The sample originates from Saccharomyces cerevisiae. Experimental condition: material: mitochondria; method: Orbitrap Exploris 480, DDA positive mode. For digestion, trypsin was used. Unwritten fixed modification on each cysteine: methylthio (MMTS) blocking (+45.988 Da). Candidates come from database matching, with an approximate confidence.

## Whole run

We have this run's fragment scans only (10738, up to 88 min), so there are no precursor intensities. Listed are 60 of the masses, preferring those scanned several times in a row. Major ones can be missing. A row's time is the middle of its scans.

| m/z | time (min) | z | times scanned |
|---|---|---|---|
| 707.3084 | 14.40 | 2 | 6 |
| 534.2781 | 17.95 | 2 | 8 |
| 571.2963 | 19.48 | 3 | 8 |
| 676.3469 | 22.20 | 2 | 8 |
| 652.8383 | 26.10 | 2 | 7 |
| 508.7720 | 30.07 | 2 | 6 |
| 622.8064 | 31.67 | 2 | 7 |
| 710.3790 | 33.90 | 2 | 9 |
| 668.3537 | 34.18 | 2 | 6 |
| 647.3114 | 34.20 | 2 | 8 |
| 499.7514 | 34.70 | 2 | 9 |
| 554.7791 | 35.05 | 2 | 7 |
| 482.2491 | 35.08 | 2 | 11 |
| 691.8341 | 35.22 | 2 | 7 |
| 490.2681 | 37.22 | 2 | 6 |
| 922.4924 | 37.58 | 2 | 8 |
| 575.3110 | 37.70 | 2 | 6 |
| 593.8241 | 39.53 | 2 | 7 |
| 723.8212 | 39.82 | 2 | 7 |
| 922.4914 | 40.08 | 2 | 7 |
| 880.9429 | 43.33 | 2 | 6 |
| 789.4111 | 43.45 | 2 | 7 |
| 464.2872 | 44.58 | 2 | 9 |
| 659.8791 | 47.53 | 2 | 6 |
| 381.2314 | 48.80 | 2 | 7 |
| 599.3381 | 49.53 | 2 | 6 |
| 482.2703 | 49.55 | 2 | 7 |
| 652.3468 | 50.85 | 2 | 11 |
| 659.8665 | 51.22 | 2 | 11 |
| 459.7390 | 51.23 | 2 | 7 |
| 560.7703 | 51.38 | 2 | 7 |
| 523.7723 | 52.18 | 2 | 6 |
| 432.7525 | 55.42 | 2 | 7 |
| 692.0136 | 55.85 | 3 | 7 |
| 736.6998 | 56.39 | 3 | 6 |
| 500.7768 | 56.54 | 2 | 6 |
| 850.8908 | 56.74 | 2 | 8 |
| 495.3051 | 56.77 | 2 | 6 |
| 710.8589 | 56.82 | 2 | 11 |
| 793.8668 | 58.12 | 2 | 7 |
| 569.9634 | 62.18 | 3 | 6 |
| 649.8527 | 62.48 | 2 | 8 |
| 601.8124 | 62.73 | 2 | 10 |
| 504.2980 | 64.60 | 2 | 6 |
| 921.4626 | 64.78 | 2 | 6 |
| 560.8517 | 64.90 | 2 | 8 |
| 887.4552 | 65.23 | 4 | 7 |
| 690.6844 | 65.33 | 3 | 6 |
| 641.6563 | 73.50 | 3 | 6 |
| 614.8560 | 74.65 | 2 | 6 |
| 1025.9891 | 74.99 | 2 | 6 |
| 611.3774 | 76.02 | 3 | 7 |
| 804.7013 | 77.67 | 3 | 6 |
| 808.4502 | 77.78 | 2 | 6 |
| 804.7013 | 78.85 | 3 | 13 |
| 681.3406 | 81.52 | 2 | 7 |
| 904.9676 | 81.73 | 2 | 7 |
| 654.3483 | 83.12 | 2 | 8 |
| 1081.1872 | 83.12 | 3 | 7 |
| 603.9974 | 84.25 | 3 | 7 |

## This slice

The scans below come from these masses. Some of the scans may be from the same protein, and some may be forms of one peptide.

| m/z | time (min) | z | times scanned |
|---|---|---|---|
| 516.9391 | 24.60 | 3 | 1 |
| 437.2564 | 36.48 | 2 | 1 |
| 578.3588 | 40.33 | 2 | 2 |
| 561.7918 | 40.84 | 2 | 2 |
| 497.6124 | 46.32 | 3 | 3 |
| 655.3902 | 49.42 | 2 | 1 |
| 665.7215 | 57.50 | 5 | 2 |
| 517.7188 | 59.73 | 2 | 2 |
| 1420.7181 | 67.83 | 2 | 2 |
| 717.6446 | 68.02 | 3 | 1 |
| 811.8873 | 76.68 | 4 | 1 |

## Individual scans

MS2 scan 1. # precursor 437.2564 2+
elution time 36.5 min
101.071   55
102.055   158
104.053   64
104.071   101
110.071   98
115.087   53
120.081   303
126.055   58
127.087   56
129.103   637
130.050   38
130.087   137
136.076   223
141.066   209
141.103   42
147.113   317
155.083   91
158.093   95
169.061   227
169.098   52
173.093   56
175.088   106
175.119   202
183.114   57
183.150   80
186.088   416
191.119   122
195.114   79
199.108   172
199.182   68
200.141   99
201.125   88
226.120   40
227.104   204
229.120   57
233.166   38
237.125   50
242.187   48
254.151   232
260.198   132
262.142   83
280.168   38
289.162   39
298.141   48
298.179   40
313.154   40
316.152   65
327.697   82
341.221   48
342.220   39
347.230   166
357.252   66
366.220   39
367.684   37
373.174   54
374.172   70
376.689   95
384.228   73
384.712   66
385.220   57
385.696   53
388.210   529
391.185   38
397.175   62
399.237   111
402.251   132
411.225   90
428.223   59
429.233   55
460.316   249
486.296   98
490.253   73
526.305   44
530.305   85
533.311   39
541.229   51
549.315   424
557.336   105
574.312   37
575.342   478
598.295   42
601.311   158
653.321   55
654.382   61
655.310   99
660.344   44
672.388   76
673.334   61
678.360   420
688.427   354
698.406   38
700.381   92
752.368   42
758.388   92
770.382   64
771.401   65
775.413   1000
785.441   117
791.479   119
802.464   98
What each peak is: 147.113 -> y(1) +K, 260.198 -> y(2) +L, 347.230 -> y(3) +S, 460.316 -> y(4) +L, 575.342 -> y(5) +D, 688.427 -> y(6) +I, 802.464 -> y(7) +N, 186.088 -> b(2) +AN, 129.103 -> y(1)-18, 130.087 -> y(1)-17, 242.187 -> y(2)-18, 557.336 -> y(5)-18, 785.441 -> y(7)-17, 169.061 -> b(2)-17, 397.175 -> b(4)-17, 158.093 -> a(2), 298.141 -> internal-DLS-18, 316.152 -> internal-DLS, 429.233 -> internal-IDLS
Matches: {"ANIDLSLK": "confident"}

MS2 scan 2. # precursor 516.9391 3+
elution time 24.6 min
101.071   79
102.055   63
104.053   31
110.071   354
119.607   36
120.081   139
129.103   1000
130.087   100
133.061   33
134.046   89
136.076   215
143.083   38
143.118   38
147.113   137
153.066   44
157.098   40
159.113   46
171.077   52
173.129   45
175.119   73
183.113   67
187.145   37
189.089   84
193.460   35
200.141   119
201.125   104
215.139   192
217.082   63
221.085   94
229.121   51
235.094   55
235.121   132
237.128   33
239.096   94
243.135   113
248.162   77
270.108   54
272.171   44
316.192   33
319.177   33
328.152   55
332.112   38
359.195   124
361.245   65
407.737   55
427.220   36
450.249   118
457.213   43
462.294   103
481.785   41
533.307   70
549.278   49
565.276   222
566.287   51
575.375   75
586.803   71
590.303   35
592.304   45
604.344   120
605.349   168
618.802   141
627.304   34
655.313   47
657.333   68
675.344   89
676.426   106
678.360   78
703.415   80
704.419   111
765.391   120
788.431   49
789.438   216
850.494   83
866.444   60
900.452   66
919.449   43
What each peak is: 175.119 -> y(1) +R, 450.249 -> y(3) +FQ, 565.276 -> y(4) +D, 678.360 -> y(5) +L, 765.391 -> y(6) +S, 866.444 -> y(7) +T, 675.344 -> y(12)^2, 200.141 -> b(2) +AK, 183.113 -> b(2)-17, 427.220 -> b(9)-18^2, 101.071 -> imm. Q, 120.081 -> imm. F
Matches: {"AKPPTTSTSLDFQR": "confident"}

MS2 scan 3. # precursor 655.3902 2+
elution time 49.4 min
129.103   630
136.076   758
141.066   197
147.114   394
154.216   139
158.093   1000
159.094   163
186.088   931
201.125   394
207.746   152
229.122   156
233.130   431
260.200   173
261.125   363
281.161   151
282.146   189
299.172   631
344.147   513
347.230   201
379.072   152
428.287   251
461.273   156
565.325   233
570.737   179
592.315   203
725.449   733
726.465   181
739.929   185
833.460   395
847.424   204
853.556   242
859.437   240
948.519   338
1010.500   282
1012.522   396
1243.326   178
What each peak is: 147.114 -> y(1) +K, 260.200 -> y(2) +I, 428.287 -> y(4) +PA, 725.449 -> y(7) +PSL, 853.556 -> y(8) +K, 229.122 -> b(2) +DL, 344.147 -> b(3) +D, 129.103 -> y(1)-18, 201.125 -> a(2)
Matches: {"DLDLKPSLPAIK": "confident"}

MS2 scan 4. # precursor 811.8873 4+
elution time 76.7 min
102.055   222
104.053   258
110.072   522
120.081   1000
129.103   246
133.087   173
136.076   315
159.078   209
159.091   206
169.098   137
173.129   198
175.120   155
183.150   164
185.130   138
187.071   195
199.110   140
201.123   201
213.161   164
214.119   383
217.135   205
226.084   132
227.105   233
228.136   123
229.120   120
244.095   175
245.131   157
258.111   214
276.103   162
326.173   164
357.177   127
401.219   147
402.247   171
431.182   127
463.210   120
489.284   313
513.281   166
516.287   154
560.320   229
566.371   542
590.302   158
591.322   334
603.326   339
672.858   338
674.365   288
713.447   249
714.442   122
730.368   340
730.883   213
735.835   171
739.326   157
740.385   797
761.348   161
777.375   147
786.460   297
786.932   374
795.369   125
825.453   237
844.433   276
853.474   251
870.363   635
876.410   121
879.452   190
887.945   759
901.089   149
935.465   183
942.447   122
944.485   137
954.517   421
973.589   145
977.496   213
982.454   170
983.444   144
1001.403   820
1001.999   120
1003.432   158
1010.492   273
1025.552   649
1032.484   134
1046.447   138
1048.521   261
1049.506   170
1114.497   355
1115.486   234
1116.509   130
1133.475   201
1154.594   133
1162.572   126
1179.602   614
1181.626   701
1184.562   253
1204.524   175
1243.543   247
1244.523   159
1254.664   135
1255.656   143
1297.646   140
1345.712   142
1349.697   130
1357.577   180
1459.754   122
What each peak is: 175.120 -> y(1) +R, 402.247 -> y(3) +NL, 516.287 -> y(4) +N, 603.326 -> y(5) +S, 740.385 -> y(6) +H, 853.474 -> y(7) +I, 954.517 -> y(8) +T, 1025.552 -> y(9) +A, 513.281 -> y(9)^2, 1181.626 -> y(11) +GV, 591.322 -> y(11)^2, 672.858 -> y(12)^2 +Y, 1459.754 -> y(13) +D, 730.368 -> y(13)^2, 844.433 -> y(15)^2 +DL, 887.945 -> y(16)^2 +S, 944.485 -> y(17)^2 +L, 187.071 -> b(2) +DA, 258.111 -> b(3) +A, 739.326 -> b(7), 870.363 -> b(8) +M, 1001.403 -> b(9) +M, 1114.497 -> b(10) +I, 1243.543 -> b(11) +E, 1357.577 -> b(12) +N, 735.835 -> b(13)^2 +L, 935.465 -> y(17)-18^2, 159.078 -> a(2), 173.129 -> internal-LS-28, 201.123 -> internal-LS, 226.084 -> internal-EN-18, 228.136 -> internal-NL, 229.120 -> internal-DL, 244.095 -> internal-EN, 245.131 -> internal-MI, 357.177 -> internal-IEN, 431.182 -> internal-SDLD, 102.055 -> imm. E, 104.053 -> imm. M, 110.072 -> imm. H, 136.076 -> imm. Y
Matches: {"DAAMVHNMMIENLSDLDYGVATIHSNNLR": "confident"}

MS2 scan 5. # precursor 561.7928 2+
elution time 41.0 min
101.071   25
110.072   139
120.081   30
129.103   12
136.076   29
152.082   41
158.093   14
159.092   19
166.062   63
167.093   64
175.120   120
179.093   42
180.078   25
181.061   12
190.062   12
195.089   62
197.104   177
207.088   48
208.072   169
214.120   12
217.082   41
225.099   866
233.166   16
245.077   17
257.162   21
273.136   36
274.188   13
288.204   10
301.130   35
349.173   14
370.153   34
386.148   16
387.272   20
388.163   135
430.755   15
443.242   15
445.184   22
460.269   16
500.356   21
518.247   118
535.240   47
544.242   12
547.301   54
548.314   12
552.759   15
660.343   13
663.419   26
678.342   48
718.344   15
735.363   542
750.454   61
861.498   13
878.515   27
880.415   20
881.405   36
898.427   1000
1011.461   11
What each peak is: 175.120 -> y(1) +R, 288.204 -> y(2) +I, 387.272 -> y(3) +V, 500.356 -> y(4) +I, 663.419 -> y(5) +Y, 750.454 -> y(6) +S, 878.515 -> y(7) +Q, 245.077 -> b(2) +DE, 158.093 -> y(1)-17, 430.755 -> y(7)-18^2, 217.082 -> a(2), 101.071 -> imm. Q, 136.076 -> imm. Y
Matches: {"DEQSYIVIR": "fairly confident"}

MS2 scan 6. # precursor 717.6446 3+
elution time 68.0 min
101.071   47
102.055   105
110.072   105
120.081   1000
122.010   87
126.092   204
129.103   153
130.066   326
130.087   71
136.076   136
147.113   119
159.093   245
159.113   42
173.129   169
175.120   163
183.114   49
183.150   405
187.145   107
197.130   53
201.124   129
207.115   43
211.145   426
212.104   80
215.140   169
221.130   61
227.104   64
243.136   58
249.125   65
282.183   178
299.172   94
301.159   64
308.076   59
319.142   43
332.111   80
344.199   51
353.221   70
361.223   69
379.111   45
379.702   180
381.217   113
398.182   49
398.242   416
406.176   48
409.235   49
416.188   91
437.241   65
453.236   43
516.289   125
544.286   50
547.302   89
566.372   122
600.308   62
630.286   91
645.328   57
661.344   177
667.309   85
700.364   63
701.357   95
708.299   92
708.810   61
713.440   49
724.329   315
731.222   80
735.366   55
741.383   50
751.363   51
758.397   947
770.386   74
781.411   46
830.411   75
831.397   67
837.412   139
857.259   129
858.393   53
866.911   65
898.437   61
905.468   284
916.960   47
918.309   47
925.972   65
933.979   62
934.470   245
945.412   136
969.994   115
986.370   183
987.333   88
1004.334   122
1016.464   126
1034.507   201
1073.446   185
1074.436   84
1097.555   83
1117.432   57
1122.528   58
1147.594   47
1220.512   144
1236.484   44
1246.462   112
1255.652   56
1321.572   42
What each peak is: 175.120 -> y(1) +R, 361.223 -> y(3) +SV, 547.302 -> y(4) +W, 661.344 -> y(5) +N, 758.397 -> y(6) +P, 379.702 -> y(6)^2, 905.468 -> y(7) +F, 453.236 -> y(7)^2, 1034.507 -> y(8) +E, 1147.594 -> y(9) +L, 731.222 -> b(6), 1004.334 -> b(8) +WS, 1117.432 -> b(9) +L, 1246.462 -> b(10) +E, 344.199 -> y(3)-17, 398.182 -> internal-PNW, 101.071 -> imm. Q, 102.055 -> imm. E, 110.072 -> imm. H, 120.081 -> imm. F, 159.093 -> imm. W
Matches: {"SQCHDNWSLEFPNWSVR": "confident"}

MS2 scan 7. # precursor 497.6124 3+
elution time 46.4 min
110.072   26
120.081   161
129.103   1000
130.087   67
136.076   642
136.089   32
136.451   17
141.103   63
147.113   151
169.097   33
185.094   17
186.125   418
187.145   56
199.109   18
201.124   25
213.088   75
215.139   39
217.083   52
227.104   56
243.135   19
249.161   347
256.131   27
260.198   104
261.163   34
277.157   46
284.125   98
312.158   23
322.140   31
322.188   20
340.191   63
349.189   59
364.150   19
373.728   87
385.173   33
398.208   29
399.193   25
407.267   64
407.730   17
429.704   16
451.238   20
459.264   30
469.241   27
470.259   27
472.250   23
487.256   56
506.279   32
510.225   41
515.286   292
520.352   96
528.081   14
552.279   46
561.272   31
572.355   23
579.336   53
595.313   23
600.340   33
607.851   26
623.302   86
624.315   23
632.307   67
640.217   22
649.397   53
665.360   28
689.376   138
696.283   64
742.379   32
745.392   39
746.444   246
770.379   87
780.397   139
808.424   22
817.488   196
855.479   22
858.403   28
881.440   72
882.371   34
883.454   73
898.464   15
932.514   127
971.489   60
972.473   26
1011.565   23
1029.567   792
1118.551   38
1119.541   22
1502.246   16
What each peak is: 147.113 -> y(1) +K, 260.198 -> y(2) +I, 187.145 -> y(3)^2 +L, 520.352 -> y(4) +F, 649.397 -> y(5) +E, 971.489 -> b(7), 1118.551 -> b(8) +F, 129.103 -> y(1)-18, 130.087 -> y(1)-17, 120.081 -> imm. F
Matches: {"KIWNWNEFLIK": "fairly confident"}

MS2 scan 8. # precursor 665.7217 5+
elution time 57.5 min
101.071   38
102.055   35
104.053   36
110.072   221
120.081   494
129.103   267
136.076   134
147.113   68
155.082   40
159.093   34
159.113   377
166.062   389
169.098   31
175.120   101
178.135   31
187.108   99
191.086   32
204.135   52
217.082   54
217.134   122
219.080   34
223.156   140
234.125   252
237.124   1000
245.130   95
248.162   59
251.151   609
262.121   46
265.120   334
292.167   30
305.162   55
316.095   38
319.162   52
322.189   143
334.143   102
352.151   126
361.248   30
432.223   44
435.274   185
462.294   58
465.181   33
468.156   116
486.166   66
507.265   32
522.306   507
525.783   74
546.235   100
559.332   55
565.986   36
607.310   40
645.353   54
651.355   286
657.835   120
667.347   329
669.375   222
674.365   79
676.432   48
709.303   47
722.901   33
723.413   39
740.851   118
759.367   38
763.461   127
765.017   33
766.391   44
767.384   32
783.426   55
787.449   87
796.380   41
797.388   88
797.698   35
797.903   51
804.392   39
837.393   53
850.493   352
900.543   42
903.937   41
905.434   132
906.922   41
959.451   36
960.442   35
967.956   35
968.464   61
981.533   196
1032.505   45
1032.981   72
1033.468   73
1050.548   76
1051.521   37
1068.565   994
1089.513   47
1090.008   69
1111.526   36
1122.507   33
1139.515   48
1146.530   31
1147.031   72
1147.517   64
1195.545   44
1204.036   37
What each peak is: 175.120 -> y(1) +R, 322.189 -> y(2) +F, 435.274 -> y(3) +I, 522.306 -> y(4) +S, 669.375 -> y(5) +F, 783.426 -> y(6) +N, 251.151 -> b(2) +IH, 796.380 -> b(6), 959.451 -> b(7) +Y, 305.162 -> y(2)-17, 766.391 -> y(6)-17, 968.464 -> y(16)-17^2, 223.156 -> a(2), 465.181 -> internal-WDY, 546.235 -> internal-PFWD, 709.303 -> internal-PFWDY, 837.393 -> internal-PFWDYK, 101.071 -> imm. Q, 102.055 -> imm. E, 104.053 -> imm. M, 110.072 -> imm. H, 120.081 -> imm. F, 136.076 -> imm. Y, 159.093 -> imm. W
Matches: {"IHPFWDYKPGMPHLHAQEENNNFSIFR": "fairly confident"}

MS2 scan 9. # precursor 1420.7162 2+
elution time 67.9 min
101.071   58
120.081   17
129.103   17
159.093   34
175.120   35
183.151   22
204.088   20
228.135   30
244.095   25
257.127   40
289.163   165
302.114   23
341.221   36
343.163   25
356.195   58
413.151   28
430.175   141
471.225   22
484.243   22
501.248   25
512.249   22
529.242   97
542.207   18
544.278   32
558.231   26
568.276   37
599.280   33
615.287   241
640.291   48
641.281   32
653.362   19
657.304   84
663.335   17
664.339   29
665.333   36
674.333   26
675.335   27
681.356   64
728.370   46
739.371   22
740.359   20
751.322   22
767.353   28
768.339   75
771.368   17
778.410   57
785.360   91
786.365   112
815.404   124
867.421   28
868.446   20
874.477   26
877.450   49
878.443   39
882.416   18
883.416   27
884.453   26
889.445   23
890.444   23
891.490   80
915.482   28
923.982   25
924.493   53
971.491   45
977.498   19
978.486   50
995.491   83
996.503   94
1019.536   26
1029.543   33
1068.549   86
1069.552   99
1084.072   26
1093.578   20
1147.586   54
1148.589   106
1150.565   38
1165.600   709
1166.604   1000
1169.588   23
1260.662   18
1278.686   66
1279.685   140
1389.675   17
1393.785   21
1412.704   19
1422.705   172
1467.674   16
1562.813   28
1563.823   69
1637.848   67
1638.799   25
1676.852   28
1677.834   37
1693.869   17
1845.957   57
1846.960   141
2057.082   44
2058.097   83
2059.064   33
What each peak is: 175.120 -> y(1) +R, 289.163 -> y(3) +GG, 615.287 -> y(6) +PND, 728.370 -> y(7) +L, 815.404 -> y(8) +S, 971.491 -> y(10) +GV, 1068.549 -> y(11) +P, 1165.600 -> y(12) +P, 1278.686 -> y(13) +L, 1845.957 -> y(19), 302.114 -> b(2) +WD, 430.175 -> b(3) +Q, 529.242 -> b(4) +V, 657.304 -> b(5) +Q, 785.360 -> b(6) +Q, 882.416 -> b(7) +P, 995.491 -> b(8) +L, 1147.586 -> y(12)-18, 1260.662 -> y(13)-18, 1019.536 -> y(21)-18^2, 1084.072 -> y(22)-17^2, 413.151 -> b(3)-17, 767.353 -> b(6)-18, 768.339 -> b(6)-17, 977.498 -> b(8)-18, 501.248 -> a(4), 228.135 -> internal-QV, 244.095 -> internal-DQ, 257.127 -> internal-QQ, 341.221 -> internal-NIL, 343.163 -> internal-DQV, 356.195 -> internal-QVQ, 471.225 -> internal-DQVQ, 568.276 -> internal-PGEGNI, 101.071 -> imm. Q, 159.093 -> imm. W, 1069.552 -> y(11) 13C, 1166.604 -> y(12) 13C
Matches: {"WDQVQQPLPGEGNILPPGVSLPNDGGR": "confident"}

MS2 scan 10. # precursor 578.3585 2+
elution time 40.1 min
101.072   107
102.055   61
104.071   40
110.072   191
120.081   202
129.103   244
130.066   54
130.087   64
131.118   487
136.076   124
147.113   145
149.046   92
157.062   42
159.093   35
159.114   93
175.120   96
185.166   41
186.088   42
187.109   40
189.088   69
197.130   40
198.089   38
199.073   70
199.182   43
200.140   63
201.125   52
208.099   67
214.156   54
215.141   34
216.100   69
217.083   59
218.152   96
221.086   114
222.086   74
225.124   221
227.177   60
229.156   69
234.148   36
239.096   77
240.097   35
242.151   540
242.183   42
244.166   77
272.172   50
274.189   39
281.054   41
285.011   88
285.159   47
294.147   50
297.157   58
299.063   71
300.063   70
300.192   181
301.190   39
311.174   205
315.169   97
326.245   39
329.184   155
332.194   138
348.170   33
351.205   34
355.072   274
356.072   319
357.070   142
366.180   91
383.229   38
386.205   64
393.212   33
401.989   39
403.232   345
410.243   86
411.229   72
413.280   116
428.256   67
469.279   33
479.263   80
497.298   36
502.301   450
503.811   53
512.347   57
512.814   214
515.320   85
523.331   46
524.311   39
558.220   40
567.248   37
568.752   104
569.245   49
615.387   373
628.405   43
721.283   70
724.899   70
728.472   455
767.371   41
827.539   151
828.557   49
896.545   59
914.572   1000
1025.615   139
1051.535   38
What each peak is: 147.113 -> y(1) +K, 218.152 -> y(2) +A, 332.194 -> y(3) +N, 403.232 -> y(4) +A, 502.301 -> y(5) +V, 615.387 -> y(6) +I, 728.472 -> y(7) +L, 827.539 -> y(8) +V, 914.572 -> y(9) +S, 242.151 -> b(2) +IQ, 329.184 -> b(3) +S, 428.256 -> b(4) +V, 129.103 -> y(1)-18, 130.087 -> y(1)-17, 200.140 -> y(2)-18, 201.125 -> y(2)-17, 315.169 -> y(3)-17, 386.205 -> y(4)-17, 512.814 -> y(10)-18^2, 225.124 -> b(2)-17, 311.174 -> b(3)-18, 410.243 -> b(4)-18, 411.229 -> b(4)-17, 523.331 -> b(5)-18, 524.311 -> b(5)-17, 214.156 -> a(2), 301.190 -> a(3), 159.114 -> internal-SV-28, 186.088 -> internal-AN, 187.109 -> internal-SV, 198.089 -> internal-QS-18, 199.182 -> internal-LI-28, 216.100 -> internal-QS, 227.177 -> internal-LI, 285.159 -> internal-VAN, 300.192 -> internal-SVL, 326.245 -> internal-VLI, 413.280 -> internal-SVLI, 101.072 -> imm. Q
Matches: {"IQSVLIVANAK": "confident"}

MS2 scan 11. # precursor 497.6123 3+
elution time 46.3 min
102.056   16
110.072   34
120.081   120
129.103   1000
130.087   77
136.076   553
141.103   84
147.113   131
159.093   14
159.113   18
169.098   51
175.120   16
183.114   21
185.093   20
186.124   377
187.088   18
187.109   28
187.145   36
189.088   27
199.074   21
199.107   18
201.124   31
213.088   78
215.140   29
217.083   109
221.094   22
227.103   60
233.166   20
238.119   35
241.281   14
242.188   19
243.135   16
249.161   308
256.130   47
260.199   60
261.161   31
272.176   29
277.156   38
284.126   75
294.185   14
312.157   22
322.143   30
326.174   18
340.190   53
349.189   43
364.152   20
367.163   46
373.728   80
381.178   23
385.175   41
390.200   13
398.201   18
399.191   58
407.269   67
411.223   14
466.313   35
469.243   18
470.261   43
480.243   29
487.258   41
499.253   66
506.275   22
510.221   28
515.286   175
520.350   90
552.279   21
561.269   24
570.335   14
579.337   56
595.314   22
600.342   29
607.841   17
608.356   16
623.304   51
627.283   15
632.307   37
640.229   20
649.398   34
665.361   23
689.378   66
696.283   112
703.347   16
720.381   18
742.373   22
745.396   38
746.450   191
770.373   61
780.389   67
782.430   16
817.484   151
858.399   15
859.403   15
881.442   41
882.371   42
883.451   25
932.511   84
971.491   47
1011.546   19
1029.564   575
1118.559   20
Same precursor as scan 7 and at about the same time. The peaks in common include scan 7's b(7), b(8), y(1), y(2), y(3)^2, y(4) and y(5).
What each peak is: 147.113 -> y(1) +K, 260.199 -> y(2) +I, 187.145 -> y(3)^2 +L, 520.350 -> y(4) +F, 649.398 -> y(5) +E, 242.188 -> b(2) +KI, 971.491 -> b(7), 1118.559 -> b(8) +F, 129.103 -> y(1)-18, 130.087 -> y(1)-17, 932.511 -> y(7)-17, 102.056 -> imm. E, 120.081 -> imm. F, 159.093 -> imm. W
Matches: {"KIWNWNEFLIK": "fairly confident"}

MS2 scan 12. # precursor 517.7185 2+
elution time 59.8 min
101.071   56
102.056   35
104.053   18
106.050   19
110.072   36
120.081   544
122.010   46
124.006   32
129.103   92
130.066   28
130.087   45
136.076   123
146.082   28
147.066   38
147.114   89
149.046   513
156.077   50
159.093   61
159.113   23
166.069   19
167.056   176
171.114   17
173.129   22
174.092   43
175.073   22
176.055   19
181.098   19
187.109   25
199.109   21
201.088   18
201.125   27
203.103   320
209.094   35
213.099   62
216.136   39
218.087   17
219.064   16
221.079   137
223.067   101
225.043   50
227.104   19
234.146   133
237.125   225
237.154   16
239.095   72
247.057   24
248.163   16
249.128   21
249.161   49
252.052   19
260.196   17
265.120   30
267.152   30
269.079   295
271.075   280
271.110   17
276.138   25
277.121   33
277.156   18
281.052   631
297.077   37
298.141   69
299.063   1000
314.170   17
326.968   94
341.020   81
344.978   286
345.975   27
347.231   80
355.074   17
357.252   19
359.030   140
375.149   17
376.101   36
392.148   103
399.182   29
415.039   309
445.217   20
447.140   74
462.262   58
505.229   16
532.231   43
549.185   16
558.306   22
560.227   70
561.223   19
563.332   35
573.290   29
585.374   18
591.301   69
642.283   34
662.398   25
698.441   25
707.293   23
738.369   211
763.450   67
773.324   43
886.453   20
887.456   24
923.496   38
What each peak is: 147.114 -> y(1) +K, 234.146 -> y(2) +S, 347.231 -> y(3) +L, 462.262 -> y(4) +D, 591.301 -> y(5) +E, 738.369 -> y(6) +F, 297.077 -> b(2) +CF, 129.103 -> y(1)-18, 130.087 -> y(1)-17, 216.136 -> y(2)-18, 573.290 -> y(5)-18, 122.010 -> a(1), 269.079 -> a(2), 102.056 -> imm. E, 120.081 -> imm. F
Matches: {"CFFEDLSK": "confident"}

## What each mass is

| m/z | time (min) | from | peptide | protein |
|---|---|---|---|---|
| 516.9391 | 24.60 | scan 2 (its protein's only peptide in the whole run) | AKPPTTSTSLDFQR | ENT4 (rests on one peptide) |
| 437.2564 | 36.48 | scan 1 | ANIDLSLK | MRX12 |
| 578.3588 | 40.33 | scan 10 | IQSVLIVANAK | MRX12 |
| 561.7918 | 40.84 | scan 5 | DEQSYIVIR | EMP24 |
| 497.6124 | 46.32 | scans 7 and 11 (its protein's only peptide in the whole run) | KIWNWNEFLIK | UBR2 (rests on one peptide) |
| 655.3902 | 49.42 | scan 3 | DLDLKPSLPAIK | MRX12 |
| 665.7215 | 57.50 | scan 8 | IHPFWDYKPGMPHLHAQEENNNFSIFR | MRPS5 |
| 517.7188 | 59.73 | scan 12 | CFFEDLSK | EMP24 |
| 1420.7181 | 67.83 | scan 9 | WDQVQQPLPGEGNILPPGVSLPNDGGR | MRPS5 |
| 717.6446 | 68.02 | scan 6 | SQCHDNWSLEFPNWSVR | MRX12 |
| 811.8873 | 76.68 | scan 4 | DAAMVHNMMIENLSDLDYGVATIHSNNLR | MRX12 |

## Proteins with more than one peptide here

- Scans 1, 3, 4, 6 and 10: 5 peptides of MIOREX complex component 12 (MRX12, P47084). These scans cover residues 74-114, 289-305 and 406-424 of its 519 residues.
- Scans 5 and 12: 2 peptides of Endosomal protein P24B (EMP24, P32803). These scans cover residues 32-39 and 148-156 of its 203 residues.
- Scans 8 and 9: 2 peptides of Small ribosomal subunit protein uS5m (MRPS5, P33759). These scans cover residues 65-118 of its 307 residues.